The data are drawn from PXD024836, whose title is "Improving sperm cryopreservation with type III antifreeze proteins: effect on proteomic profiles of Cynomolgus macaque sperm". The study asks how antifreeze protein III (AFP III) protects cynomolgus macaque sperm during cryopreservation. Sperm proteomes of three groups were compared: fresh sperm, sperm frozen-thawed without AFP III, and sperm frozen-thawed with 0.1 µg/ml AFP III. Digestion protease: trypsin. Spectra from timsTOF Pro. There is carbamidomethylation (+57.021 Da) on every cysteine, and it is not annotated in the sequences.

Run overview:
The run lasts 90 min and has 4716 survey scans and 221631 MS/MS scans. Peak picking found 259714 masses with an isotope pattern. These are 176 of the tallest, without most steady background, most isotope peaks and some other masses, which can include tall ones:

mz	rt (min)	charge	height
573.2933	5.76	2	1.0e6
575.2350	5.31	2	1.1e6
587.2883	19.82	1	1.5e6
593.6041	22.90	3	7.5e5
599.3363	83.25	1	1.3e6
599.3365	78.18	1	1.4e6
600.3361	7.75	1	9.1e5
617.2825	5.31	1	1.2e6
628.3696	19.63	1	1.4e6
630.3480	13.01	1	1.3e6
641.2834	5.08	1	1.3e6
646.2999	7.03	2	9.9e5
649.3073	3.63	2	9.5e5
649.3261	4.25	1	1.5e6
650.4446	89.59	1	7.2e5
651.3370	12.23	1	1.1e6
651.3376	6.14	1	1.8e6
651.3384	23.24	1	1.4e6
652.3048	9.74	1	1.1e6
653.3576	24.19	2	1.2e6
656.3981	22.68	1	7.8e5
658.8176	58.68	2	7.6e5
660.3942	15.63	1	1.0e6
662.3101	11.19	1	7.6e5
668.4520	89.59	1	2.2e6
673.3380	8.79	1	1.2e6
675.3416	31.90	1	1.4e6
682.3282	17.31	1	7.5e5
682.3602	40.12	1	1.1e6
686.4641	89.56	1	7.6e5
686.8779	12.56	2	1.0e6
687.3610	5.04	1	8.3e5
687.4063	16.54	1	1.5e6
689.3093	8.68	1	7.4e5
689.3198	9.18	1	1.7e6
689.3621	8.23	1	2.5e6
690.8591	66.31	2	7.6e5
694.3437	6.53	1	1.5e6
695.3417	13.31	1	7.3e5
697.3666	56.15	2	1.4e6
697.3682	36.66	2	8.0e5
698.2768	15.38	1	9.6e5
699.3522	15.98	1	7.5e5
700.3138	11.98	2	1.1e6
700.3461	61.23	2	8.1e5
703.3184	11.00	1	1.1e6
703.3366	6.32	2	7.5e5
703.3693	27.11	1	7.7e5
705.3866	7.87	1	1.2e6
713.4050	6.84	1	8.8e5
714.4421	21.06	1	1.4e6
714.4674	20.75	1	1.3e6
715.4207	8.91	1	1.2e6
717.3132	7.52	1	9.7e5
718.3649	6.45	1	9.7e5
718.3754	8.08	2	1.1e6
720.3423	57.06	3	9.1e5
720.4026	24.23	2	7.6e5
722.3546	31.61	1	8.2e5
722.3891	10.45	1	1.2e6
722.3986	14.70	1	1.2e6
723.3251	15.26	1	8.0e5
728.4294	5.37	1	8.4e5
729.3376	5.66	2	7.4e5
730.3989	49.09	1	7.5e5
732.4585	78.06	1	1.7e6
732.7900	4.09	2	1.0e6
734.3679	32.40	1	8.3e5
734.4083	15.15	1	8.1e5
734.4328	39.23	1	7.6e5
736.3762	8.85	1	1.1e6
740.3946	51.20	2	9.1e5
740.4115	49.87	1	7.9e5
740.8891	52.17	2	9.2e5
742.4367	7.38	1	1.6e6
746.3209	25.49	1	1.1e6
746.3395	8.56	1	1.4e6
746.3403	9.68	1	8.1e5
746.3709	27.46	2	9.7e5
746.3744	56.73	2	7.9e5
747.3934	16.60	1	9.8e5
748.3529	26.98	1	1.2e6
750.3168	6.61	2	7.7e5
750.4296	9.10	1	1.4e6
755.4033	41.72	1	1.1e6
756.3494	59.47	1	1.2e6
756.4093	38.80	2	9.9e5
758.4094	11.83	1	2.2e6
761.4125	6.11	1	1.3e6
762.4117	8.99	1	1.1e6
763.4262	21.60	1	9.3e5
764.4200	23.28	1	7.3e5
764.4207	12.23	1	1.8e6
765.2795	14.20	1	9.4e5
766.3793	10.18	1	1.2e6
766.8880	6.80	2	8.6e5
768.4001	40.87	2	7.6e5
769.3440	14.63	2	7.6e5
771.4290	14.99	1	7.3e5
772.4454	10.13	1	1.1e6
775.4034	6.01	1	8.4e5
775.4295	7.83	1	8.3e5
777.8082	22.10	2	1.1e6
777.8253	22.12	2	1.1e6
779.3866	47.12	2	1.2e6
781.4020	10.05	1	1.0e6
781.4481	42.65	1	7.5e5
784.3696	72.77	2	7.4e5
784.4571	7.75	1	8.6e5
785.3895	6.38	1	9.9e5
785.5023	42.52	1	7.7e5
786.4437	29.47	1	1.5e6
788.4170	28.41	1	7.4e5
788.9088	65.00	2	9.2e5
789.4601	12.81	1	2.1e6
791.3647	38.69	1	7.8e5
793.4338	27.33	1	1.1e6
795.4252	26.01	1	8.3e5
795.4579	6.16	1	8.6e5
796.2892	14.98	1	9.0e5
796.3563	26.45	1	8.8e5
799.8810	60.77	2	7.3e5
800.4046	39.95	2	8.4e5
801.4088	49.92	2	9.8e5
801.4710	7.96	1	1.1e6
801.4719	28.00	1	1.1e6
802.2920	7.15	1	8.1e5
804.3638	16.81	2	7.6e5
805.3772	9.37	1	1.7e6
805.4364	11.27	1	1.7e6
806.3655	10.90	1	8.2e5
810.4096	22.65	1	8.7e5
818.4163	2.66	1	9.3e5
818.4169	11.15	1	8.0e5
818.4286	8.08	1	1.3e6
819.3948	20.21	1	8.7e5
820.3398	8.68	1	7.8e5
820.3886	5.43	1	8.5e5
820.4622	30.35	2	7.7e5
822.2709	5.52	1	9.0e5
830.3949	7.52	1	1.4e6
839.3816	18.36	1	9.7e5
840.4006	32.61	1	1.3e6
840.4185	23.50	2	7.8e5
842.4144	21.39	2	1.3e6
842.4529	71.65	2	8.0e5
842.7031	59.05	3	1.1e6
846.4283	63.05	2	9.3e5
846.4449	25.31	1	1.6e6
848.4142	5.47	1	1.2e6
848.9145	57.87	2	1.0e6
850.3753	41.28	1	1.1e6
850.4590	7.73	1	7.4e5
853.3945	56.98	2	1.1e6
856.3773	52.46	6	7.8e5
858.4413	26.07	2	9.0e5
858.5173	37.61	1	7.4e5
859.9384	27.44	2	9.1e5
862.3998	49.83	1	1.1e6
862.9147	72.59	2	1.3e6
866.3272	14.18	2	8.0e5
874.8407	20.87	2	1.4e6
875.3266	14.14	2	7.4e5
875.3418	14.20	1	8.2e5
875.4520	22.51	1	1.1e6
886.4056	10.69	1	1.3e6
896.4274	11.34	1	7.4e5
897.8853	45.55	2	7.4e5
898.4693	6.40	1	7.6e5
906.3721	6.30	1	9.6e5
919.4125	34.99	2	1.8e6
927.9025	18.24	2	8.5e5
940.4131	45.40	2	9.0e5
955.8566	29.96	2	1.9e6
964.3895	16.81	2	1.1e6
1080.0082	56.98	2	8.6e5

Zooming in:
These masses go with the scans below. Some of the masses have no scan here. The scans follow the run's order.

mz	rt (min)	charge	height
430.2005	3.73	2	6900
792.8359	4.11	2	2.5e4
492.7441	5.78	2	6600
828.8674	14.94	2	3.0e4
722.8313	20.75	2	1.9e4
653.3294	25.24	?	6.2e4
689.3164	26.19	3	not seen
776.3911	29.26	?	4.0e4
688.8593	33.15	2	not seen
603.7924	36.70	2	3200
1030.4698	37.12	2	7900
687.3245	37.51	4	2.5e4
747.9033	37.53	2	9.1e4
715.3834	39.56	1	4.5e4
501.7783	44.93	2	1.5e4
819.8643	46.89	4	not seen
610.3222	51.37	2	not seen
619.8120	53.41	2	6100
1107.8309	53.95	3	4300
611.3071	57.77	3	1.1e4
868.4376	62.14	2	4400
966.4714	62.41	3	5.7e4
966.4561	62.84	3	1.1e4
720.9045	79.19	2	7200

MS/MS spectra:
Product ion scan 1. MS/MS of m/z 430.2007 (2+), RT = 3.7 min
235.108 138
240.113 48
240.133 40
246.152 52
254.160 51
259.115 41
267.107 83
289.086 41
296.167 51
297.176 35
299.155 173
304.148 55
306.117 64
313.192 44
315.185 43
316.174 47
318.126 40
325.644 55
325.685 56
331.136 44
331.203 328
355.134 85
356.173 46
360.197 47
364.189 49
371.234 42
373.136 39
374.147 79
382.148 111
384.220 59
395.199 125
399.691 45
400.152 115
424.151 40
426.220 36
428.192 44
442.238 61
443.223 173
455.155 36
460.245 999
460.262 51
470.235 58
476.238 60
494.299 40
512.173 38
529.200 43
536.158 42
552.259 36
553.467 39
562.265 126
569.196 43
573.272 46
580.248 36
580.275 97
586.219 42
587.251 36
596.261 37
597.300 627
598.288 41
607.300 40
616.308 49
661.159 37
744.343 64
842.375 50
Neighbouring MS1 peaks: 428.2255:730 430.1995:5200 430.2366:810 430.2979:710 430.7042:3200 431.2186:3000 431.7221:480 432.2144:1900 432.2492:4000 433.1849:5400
Peak identities:
a_2	235.108
int(HE)	267.107
y_5²⁺	299.155
y_3-H2O	313.192
y_3	331.203
b_3-H2O	382.148
b_3	400.152
y_4-H2O	442.238
y_4-NH3	443.223
y_4	460.245
b_4	529.200
y_5-NH3	580.275
b_5	586.219
y_5	597.300
First choice: DFHEGVR [95%]

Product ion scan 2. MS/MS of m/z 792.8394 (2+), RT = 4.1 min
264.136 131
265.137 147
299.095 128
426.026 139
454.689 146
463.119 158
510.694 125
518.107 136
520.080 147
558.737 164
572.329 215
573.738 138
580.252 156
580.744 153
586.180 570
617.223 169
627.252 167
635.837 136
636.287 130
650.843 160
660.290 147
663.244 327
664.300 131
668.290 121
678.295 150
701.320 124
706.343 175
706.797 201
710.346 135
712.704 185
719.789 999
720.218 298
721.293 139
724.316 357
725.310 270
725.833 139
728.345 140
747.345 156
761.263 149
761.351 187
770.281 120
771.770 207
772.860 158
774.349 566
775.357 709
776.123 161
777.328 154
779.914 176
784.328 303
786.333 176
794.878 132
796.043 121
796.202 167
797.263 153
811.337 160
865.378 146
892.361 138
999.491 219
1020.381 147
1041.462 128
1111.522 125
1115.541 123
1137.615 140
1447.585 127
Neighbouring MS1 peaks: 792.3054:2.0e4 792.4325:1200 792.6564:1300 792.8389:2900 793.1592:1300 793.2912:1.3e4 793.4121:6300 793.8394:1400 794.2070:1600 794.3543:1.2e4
Peak identities:
b_7²⁺	454.689
y_4	580.252
b_4	586.180
y_5-NH3	660.290
b_10²⁺	663.244
b_11²⁺	719.789
y_11²⁺	724.316
y_6	774.349
parent-NH3²⁺	784.328
b_6	811.337
y_8	999.491
First choice: HCCQPKPPCCIK [99%]

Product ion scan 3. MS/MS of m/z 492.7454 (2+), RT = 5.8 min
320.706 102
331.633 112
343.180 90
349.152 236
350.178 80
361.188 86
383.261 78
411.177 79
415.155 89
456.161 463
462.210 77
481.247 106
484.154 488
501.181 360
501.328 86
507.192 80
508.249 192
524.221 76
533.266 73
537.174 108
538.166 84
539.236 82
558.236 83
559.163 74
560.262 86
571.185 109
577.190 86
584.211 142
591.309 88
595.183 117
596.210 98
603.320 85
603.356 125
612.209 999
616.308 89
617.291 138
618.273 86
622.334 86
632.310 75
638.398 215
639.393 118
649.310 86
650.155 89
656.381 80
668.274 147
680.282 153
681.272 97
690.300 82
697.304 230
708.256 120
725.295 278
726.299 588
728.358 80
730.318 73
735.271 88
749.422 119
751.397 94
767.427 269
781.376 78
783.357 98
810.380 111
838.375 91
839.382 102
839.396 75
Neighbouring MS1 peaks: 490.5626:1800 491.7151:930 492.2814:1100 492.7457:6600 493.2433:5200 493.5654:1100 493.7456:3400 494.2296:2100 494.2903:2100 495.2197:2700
Peak identities:
b_7-NH3²⁺	411.177
a_4	456.161
b_4	484.154
y_4	501.328
b_5-NH3	595.183
b_5	612.209
y_5	638.398
b_6-NH3	708.256
b_6	725.295
y_6-H2O	749.422
y_6	767.427
a_7	810.380
b_7	838.375
First choice: GCEHQLLK [99%]

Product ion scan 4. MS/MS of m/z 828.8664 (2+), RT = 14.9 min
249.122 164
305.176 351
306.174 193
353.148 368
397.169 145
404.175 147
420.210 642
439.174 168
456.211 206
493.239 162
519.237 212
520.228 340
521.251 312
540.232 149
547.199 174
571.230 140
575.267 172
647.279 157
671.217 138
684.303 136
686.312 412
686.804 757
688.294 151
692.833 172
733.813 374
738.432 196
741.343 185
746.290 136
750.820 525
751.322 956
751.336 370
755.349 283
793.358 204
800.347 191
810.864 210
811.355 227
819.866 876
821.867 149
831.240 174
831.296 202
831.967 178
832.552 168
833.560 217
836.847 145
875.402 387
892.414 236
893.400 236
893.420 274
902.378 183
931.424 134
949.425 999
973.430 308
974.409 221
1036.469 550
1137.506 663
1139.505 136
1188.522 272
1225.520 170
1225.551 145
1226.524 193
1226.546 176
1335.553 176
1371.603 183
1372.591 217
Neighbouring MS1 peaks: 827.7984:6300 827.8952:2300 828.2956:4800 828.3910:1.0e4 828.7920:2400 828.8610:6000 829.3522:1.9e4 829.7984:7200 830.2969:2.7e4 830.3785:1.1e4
Peak identities:
y_3	305.176
y_4	420.210
b_5	520.228
y_5	521.251
y_6	684.303
y_13²⁺	686.312
y_14²⁺	750.820
y_7	755.349
y_15²⁺	800.347
parent-H2O²⁺	819.866
y_8	892.414
b_9	902.378
y_9-H2O	931.424
y_9	949.425
b_10	973.430
y_10	1036.469
y_11	1137.506
y_13	1371.603
First choice: GVEFSTSGHAYTDTGK [99%]

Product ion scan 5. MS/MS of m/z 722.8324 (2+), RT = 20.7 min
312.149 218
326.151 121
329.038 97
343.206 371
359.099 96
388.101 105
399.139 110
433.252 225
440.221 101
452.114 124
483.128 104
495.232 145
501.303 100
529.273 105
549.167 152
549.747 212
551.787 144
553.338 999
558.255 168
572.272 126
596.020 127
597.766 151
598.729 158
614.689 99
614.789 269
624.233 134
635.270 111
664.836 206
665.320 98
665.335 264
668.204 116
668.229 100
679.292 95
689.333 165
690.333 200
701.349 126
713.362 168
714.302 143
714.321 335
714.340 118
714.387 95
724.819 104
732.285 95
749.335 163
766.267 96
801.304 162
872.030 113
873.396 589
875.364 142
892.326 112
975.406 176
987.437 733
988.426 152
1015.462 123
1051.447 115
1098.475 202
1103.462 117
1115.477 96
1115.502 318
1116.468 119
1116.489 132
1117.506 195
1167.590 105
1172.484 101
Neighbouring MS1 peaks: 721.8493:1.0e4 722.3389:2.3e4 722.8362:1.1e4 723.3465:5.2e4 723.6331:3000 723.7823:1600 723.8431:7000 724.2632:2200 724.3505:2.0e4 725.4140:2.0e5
Peak identities:
b_3-H2O	312.149
y_3	343.206
b_4-H2O	440.221
y_9-NH3²⁺	549.747
y_5	553.338
y_9²⁺	558.255
b_5	572.272
y_10²⁺	614.789
y_11²⁺	665.320
y_6	713.362
b_6-H2O	714.302
parent-NH3²⁺	714.321
b_6	732.285
y_7	873.396
b_7	892.326
y_8	987.437
y_9-NH3	1098.475
y_9	1115.502
First choice: DTLQNCCPLPAR [99%]

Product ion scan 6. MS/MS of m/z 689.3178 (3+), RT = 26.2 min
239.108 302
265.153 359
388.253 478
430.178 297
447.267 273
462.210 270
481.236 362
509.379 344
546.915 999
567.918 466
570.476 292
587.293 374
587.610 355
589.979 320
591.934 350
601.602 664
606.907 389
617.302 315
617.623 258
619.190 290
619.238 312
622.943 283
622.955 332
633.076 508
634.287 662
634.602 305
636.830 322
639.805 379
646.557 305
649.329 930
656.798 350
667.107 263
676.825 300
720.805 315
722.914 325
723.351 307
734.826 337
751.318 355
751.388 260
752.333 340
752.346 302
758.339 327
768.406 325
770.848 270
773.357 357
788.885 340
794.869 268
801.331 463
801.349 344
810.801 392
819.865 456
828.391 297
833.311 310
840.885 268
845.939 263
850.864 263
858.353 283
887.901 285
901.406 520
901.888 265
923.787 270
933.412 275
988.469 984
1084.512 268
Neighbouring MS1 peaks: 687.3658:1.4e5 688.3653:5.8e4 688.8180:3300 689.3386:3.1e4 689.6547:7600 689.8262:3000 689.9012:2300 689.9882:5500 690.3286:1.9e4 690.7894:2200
Peak identities:
y_2	265.153
b_8-H2O²⁺	462.210
y_14²⁺	788.885
b_15²⁺	819.865
b_16²⁺	901.406
y_16²⁺	933.412
y_9	988.469
First choice: SLCEQVSHHPPSAAHYVF [40%]; or anything else [60%]

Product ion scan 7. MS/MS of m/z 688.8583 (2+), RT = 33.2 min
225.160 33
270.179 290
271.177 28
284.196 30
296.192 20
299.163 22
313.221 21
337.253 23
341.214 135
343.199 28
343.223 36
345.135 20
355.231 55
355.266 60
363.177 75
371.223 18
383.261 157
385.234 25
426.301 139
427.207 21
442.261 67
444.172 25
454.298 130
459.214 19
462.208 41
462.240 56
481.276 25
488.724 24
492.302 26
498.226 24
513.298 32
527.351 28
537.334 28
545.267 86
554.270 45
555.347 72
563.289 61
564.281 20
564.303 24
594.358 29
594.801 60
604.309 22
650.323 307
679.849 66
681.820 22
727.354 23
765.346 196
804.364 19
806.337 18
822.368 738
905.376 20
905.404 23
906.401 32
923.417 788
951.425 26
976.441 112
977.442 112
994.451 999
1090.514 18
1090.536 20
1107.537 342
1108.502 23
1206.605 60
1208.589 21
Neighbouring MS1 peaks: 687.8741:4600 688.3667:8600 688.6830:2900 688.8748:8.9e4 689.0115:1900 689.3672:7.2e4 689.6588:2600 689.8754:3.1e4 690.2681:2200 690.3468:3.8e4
Peak identities:
b_3	270.179
int(VIA)	284.196
int(ATGD)	345.135
a_4	355.266
y_3	363.177
b_4	383.261
a_5	426.301
b_5	454.298
y_9²⁺	462.208
y_4	462.240
y_10-H2O²⁺	488.724
a_6	527.351
b_6-H2O	537.334
y_11-H2O²⁺	545.267
y_11²⁺	554.270
b_6	555.347
y_5	563.289
b_7-H2O	594.358
y_12-H2O²⁺	594.801
y_6	650.323
parent-H2O²⁺	679.849
y_7	765.346
y_8-H2O	804.364
y_8	822.368
y_9-H2O	905.404
y_9	923.417
y_10-H2O	976.441
y_10-H2O iso1	977.442
y_10	994.451
y_11-NH3	1090.514
y_11	1107.537
y_12	1206.605
First choice: GIVIATGDSTVMGR [99%]

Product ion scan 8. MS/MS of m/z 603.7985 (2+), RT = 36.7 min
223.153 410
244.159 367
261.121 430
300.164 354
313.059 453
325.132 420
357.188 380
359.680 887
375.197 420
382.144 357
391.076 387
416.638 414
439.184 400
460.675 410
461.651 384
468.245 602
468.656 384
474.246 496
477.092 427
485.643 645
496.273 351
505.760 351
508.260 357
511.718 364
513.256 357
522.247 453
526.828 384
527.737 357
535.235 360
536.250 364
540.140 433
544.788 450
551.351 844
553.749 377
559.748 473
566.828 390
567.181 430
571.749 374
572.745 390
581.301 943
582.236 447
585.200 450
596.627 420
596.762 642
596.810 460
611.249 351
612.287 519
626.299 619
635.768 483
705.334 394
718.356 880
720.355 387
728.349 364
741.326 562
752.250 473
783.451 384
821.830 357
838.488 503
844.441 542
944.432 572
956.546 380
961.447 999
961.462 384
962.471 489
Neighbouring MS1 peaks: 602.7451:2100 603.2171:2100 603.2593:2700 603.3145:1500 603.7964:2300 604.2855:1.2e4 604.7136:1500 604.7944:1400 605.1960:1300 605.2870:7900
Peak identities: none
First choice: unidentified

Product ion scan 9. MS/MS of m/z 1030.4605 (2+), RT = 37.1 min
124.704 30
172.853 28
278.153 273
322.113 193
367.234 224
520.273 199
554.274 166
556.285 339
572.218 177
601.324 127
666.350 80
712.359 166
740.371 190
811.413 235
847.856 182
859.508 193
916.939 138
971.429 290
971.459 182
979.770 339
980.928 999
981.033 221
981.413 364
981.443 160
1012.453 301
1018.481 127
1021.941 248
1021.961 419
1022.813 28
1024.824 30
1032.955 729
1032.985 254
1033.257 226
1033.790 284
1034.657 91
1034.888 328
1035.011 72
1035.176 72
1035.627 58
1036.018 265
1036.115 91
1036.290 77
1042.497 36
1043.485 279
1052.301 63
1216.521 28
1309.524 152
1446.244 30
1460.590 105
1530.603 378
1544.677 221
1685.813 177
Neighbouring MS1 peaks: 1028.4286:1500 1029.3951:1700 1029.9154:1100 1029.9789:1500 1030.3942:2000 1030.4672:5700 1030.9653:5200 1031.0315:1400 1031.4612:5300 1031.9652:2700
Peak identities:
b_4	367.234
y_5	554.274
b_6	601.324
y_7	740.371
y_8	811.413
y_9	971.459
y_19²⁺	980.928
b_10	1018.481
parent-NH3²⁺	1021.961
y_10	1042.497
First choice: VPGLYACGEAACASVHGANR [80%]; or anything else [20%]

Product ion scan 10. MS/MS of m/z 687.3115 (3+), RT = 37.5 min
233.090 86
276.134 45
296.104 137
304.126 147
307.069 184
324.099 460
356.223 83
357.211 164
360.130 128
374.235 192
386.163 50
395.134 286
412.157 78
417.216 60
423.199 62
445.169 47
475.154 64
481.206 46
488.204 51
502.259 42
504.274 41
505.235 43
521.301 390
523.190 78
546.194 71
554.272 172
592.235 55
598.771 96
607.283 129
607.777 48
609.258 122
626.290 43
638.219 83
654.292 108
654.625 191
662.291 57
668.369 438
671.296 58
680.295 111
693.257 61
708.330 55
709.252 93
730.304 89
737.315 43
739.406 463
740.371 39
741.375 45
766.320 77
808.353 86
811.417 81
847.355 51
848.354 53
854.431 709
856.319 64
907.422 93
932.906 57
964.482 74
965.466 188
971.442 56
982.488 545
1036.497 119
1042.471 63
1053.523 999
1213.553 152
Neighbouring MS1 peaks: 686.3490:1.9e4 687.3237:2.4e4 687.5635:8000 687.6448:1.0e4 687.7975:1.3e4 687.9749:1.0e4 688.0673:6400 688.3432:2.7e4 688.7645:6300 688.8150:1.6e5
Peak identities:
y_4	417.216
y_5	554.272
y_19³⁺	654.292
y_19³⁺ iso1	654.625
y_14²⁺	730.304
y_7	740.371
y_8	811.417
y_16²⁺	847.355
y_9	971.442
y_10	1042.471
First choice: VPGLYACGEAACASVHGANR [90%]

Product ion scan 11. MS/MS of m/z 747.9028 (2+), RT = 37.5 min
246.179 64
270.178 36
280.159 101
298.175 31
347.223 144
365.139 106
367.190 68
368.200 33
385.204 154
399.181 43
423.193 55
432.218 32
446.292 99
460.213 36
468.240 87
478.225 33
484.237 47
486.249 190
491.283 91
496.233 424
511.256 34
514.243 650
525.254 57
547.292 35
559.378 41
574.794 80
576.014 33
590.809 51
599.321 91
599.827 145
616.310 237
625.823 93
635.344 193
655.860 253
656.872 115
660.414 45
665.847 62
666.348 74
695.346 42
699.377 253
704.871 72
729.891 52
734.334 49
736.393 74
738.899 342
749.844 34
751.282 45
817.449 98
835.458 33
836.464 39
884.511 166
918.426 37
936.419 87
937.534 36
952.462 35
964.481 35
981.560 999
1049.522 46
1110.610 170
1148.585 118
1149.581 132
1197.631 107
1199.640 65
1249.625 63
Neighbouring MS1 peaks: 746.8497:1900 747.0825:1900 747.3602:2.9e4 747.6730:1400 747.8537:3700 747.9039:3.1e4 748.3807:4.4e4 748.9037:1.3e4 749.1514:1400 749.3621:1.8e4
Peak identities:
y_2	246.179
a_3	270.178
b_3-H2O	280.159
b_3	298.175
y_3	347.223
b_4-H2O	367.190
b_4	385.204
int(PHST)	423.193
y_4	446.292
a_5	486.249
y_9²⁺	491.283
b_5-H2O	496.233
b_5	514.243
b_10²⁺	525.254
y_10-NH3²⁺	547.292
y_5	559.378
b_11²⁺	574.794
y_11-NH3²⁺	590.809
y_11²⁺	599.321
b_12-H2O²⁺	616.310
int(PHSTLV)	635.344
y_12²⁺	655.860
y_6	660.414
b_13-H2O²⁺	665.847
b_13-H2O²⁺ iso1	666.348
y_13²⁺	699.377
parent-H2O²⁺	738.899
y_8	884.511
b_9-H2O	918.426
b_9	936.419
y_9	981.560
b_10	1049.522
y_10	1110.610
b_11	1148.585
b_11 iso1	1149.581
y_11	1197.631
b_12	1249.625
First choice: PSLSEPHSTLVTVK [99%]

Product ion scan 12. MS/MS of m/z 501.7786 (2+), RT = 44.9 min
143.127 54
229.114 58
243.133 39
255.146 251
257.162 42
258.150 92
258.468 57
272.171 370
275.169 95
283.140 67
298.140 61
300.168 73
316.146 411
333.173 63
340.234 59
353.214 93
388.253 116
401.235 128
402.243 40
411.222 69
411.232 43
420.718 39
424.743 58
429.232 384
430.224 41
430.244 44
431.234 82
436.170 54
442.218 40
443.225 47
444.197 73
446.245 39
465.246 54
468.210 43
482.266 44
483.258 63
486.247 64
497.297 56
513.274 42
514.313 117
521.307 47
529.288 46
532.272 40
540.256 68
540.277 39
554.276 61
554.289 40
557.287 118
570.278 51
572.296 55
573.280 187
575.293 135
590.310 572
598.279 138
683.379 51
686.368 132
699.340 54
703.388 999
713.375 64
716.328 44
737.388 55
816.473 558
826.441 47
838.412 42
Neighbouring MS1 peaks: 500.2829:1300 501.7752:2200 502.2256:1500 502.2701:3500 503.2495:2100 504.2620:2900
Peak identities:
int(DL)	229.114
a_2	272.171
y_2	275.169
b_2	300.168
int(LSD)	316.146
y_3	388.253
int(LLSD)	429.232
y_4-NH3	486.247
y_5-H2O	572.296
y_5-NH3	573.280
y_5	590.310
y_6-NH3	686.368
y_6	703.388
y_7	816.473
First choice: WLLSDLQK [99%]

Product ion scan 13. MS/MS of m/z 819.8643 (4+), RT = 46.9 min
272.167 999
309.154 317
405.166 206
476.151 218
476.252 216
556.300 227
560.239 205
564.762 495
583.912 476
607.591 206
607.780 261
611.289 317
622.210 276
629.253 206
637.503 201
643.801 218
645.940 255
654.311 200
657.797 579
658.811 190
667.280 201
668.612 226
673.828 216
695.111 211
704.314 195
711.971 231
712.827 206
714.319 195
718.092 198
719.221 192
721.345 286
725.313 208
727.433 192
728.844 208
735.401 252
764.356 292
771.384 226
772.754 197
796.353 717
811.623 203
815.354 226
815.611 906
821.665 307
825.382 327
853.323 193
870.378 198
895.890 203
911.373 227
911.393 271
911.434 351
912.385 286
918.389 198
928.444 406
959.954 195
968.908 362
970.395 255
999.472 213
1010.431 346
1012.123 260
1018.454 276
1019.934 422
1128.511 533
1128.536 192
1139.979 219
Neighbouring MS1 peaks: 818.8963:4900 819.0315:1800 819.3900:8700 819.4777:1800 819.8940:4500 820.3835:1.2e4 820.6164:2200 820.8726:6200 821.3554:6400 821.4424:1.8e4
Peak identities:
y_2	272.167
b_10²⁺	564.762
y_14³⁺	583.912
y_15³⁺	607.591
b_5	629.253
b_6-NH3	725.313
b_13²⁺	728.844
b_14²⁺	764.356
parent-H2O⁴⁺	815.354
parent-NH3⁴⁺	815.611
b_8	928.444
b_9	999.472
b_10	1128.511
First choice: AYHEQLSVAEITNACFEPANQM[Oxidation]VKCD[Dehydrated]PR [20%]; or AYHEQLSVAEITNACFE[Dehydrated]PANQM[Oxidation]VKCDPR [15%]; or anything else [65%]
Same sequence; the site is what is uncertain.

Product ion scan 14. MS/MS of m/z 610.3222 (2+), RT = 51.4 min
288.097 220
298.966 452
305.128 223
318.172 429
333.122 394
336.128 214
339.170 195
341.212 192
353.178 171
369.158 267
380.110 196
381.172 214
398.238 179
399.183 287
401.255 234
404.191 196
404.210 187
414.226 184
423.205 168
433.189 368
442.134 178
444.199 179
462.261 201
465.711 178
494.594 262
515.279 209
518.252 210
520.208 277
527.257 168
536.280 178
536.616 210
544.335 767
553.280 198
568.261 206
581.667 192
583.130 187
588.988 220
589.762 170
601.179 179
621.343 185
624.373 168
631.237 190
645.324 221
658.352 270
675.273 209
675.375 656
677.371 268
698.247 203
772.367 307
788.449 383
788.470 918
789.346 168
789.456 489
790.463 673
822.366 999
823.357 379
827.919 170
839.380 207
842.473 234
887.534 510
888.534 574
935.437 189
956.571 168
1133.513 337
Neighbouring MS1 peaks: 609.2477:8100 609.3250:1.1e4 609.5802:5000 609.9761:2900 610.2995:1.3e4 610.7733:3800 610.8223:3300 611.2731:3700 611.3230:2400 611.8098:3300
Peak identities:
a_3	305.128
y_3	318.172
b_3	333.122
int(LIGN)	398.238
y_4-NH3	414.226
b_5-H2O	527.257
y_5	544.335
y_6-NH3	658.352
y_6	675.375
b_7-NH3	772.367
y_7	788.470
y_8	887.534
y_8 iso1	888.534
First choice: SNMVIMLIGNK [99%]

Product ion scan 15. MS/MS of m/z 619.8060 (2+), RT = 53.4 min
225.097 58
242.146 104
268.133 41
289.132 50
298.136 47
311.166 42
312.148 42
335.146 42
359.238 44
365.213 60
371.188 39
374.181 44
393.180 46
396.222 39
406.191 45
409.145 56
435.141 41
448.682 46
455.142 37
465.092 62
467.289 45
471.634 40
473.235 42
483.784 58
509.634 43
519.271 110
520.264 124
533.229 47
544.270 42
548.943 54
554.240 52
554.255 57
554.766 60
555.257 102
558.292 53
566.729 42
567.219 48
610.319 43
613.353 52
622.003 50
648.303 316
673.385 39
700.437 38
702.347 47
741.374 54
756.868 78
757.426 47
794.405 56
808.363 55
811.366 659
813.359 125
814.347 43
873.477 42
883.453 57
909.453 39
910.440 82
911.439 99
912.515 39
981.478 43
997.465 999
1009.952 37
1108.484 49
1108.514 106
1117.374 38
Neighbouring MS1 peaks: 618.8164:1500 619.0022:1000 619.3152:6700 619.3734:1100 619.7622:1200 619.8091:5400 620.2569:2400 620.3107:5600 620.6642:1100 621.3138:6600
Peak identities:
b_2	242.146
b_3-H2O	311.166
b_3-NH3	312.148
y_3	359.238
y_6²⁺	406.191
y_4	519.271
y_9-H2O²⁺	554.255
y_9-NH3²⁺	554.766
y_5	648.303
b_6-H2O	702.347
y_6	811.366
y_7	910.440
y_8	997.465
y_9-NH3	1108.514
First choice: LQSVYECIAR [99%]

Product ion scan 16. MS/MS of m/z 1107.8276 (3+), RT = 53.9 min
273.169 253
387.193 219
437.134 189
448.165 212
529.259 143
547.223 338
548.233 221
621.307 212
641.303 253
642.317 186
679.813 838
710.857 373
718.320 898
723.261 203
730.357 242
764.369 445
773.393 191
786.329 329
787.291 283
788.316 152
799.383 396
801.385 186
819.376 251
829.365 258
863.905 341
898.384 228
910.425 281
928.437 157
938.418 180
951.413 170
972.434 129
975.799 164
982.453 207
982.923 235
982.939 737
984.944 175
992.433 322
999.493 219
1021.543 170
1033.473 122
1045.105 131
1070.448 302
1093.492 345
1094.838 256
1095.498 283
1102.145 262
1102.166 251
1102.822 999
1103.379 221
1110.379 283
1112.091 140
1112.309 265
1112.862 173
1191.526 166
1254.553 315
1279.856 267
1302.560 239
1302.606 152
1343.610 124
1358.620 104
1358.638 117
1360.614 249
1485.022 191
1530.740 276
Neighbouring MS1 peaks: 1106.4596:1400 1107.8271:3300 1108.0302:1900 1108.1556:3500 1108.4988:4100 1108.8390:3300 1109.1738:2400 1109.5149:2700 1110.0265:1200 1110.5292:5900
Peak identities:
y_3	387.193
y_4	547.223
b_11²⁺	621.307
int(PANQMV)	641.303
y_11²⁺	679.813
y_5	718.320
b_14²⁺	764.369
y_6-H2O	799.383
a_7	801.385
b_7	829.365
b_8-H2O	910.425
b_8	928.437
b_17²⁺	982.453
b_9	999.493
parent-NH3³⁺	1102.166
b_23²⁺	1302.606
y_11	1358.638
First choice: AYHEQLSVAEITNACFEPANQMVK[Carbamyl]CDPR [40%]; or anything else [60%]

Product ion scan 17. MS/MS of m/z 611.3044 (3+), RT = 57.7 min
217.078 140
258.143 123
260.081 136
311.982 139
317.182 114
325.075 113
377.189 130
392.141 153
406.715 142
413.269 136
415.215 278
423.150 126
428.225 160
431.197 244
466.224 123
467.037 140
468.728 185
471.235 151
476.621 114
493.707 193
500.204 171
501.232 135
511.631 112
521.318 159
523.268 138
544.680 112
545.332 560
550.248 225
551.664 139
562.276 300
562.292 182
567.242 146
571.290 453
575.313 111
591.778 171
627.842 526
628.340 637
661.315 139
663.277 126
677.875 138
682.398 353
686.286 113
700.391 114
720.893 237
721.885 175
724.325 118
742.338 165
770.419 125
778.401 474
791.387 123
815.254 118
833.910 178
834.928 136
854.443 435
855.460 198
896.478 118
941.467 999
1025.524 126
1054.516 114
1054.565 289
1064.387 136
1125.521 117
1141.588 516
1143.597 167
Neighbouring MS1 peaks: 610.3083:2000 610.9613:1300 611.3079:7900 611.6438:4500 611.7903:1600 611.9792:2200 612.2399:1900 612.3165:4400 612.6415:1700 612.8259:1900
Peak identities:
int(LSG)	258.143
b_3	392.141
int(DSVI)	415.215
y_9²⁺	471.235
y_5	545.332
y_11-H2O²⁺	562.292
y_11²⁺	571.290
y_12²⁺	627.842
y_12²⁺ iso1	628.340
y_6	682.398
y_14²⁺	720.893
y_15²⁺	778.401
y_16-H2O²⁺	833.910
y_8	854.443
y_9	941.467
y_10	1054.565
y_11	1141.588
First choice: FEDSVISLSGDHSIIGR [99%]

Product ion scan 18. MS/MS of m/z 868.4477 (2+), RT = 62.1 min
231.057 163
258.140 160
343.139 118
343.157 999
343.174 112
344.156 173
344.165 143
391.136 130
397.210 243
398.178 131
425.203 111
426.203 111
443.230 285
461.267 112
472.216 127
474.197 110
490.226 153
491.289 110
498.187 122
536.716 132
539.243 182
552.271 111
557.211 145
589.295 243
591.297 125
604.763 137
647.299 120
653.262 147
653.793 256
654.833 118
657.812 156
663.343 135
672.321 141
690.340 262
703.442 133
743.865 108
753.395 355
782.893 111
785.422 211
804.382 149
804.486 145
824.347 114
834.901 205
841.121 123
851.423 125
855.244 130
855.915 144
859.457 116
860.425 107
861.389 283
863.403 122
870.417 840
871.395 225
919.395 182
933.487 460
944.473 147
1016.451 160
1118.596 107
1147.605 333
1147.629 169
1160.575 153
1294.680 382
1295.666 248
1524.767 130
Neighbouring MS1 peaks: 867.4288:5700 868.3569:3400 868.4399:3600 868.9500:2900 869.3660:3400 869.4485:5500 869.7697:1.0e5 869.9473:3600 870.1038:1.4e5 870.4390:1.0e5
Peak identities:
b_3	343.157
b_4-NH3	425.203
int(NEVF)	490.226
b_5	589.295
b_6	690.340
y_6	703.442
y_13-NH3²⁺	753.395
b_7-H2O	785.422
parent-H2O²⁺	859.457
y_8	933.487
b_9-NH3	1016.451
y_10	1147.629
y_11	1294.680
First choice: VNEVFTIDDTLQTLK [65%]; or anything else [35%]

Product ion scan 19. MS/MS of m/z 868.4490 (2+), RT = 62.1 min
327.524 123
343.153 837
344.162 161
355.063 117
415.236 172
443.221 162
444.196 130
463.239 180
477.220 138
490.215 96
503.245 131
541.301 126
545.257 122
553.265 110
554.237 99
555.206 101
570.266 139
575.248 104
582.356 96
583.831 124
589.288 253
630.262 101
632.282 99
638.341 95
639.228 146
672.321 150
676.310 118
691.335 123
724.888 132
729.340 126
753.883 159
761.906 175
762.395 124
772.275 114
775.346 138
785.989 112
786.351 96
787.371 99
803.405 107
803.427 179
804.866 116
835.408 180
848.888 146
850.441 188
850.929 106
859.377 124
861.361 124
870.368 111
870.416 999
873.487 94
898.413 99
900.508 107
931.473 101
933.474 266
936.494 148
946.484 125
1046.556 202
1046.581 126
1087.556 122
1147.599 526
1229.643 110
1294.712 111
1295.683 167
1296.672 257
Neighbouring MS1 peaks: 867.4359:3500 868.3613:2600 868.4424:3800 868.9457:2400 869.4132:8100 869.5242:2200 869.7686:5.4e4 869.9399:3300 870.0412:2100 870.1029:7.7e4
Peak identities:
b_5	589.288
y_13²⁺	761.906
b_7	803.427
y_8	933.474
y_9	1046.581
y_10	1147.599
y_11	1294.712
First choice: VNEVFTIDDTLQTLK [65%]; or anything else [35%]

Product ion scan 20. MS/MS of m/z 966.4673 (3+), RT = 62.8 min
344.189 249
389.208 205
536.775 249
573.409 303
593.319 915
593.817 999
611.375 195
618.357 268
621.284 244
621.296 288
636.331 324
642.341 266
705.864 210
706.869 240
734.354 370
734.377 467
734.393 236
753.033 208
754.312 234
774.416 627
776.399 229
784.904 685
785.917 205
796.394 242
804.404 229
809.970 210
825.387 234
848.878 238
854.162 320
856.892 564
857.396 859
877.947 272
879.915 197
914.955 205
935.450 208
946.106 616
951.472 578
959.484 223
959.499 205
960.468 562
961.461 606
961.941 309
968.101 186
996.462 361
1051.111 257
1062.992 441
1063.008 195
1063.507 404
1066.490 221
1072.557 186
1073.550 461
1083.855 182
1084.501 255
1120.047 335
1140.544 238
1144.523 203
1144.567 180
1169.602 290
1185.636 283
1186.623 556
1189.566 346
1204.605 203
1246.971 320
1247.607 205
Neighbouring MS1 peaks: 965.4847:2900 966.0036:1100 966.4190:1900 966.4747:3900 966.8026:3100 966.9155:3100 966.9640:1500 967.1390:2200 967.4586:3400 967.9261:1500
Peak identities:
y_3	389.208
b_10²⁺	536.775
b_11²⁺	593.319
b_11²⁺ iso1	593.817
y_5	621.296
b_13²⁺	705.864
y_6	734.393
b_7	774.416
b_15-NH3²⁺	776.399
b_15²⁺	784.904
b_16-H2O²⁺	804.404
y_15²⁺	856.892
y_15²⁺ iso1	857.396
b_17²⁺	877.947
b_18²⁺	951.472
parent-H2O³⁺	960.468
y_17-H2O²⁺	961.461
y_17-NH3²⁺	961.941
y_8	996.462
b_10	1072.557
b_11	1185.636
b_22²⁺	1189.566
First choice: APNLHLQPSNLPQGTGEFDFLTMNQK [90%]

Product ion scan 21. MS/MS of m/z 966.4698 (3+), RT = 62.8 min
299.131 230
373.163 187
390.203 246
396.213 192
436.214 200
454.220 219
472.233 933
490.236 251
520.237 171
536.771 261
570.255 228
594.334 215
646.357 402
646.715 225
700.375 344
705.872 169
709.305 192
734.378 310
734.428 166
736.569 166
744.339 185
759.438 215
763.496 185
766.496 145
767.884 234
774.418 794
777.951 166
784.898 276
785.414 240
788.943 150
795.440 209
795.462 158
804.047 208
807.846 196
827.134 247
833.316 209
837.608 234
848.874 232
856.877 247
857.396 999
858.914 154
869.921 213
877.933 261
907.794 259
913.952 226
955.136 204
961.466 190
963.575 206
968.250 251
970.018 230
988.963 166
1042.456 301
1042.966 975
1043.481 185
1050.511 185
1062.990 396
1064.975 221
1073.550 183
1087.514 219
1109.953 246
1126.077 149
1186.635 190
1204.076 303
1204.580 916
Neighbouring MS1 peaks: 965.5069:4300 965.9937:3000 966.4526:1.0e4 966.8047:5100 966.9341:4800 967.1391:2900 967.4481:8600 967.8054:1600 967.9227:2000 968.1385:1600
Same precursor as scan 20 and at about the same time. Shared peaks include scan 20's b_7, b_10²⁺, b_13²⁺, b_15²⁺, b_17²⁺, y_6 and y_15²⁺.
Peak identities:
b_4	396.213
y_8-NH3²⁺	490.236
b_10²⁺	536.771
b_6	646.357
b_13²⁺	705.872
y_6	734.378
y_13²⁺	744.339
b_7	774.418
b_15²⁺	784.898
y_15²⁺	856.877
b_17²⁺	877.933
y_17-H2O²⁺	961.466
First choice: APNLHLQPSNLPQGTGEFDFLTMNQK [90%]

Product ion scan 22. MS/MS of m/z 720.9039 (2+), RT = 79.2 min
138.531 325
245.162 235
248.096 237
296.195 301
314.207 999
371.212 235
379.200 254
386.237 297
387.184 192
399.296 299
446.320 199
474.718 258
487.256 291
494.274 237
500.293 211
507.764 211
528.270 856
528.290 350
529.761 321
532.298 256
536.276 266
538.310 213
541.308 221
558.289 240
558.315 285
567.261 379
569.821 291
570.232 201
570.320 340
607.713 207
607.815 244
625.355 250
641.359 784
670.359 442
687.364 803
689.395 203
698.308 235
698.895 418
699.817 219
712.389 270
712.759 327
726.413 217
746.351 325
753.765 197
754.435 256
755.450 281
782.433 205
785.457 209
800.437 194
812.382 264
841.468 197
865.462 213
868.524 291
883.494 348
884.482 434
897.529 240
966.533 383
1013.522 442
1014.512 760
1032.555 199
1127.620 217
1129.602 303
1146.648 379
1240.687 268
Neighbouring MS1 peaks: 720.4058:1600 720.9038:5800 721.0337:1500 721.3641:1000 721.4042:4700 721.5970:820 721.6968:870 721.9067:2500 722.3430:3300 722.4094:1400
Peak identities: none
First choice: not identified

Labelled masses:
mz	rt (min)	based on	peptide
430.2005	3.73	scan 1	DFHEGVR
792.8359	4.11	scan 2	HCCQPKPPCCIK
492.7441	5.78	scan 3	GCEHQLLK
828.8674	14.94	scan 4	GVEFSTSGHAYTDTGK
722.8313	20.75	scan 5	DTLQNCCPLPAR
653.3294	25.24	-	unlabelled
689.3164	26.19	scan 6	SLCEQVSHHPPSAAHYVF (only a guess)
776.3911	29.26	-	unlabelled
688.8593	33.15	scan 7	GIVIATGDSTVMGR
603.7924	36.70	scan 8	unlabelled
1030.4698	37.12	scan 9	VPGLYACGEAACASVHGANR (uncertain)
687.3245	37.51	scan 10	VPGLYACGEAACASVHGANR
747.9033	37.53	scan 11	PSLSEPHSTLVTVK
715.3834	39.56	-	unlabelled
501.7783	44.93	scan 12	WLLSDLQK
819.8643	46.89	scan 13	AYHEQLSVAEITNACFEPANQM[Oxidation]VKCD[Dehydrated]PR (only a guess)
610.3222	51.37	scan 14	SNMVIMLIGNK
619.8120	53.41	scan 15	LQSVYECIAR
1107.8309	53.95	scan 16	AYHEQLSVAEITNACFEPANQMVK[Carbamyl]CDPR (only a guess)
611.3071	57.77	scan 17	FEDSVISLSGDHSIIGR
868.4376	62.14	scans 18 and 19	VNEVFTIDDTLQTLK (uncertain)
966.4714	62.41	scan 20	APNLHLQPSNLPQGTGEFDFLTMNQK
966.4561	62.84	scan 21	APNLHLQPSNLPQGTGEFDFLTMNQK
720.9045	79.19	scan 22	unlabelled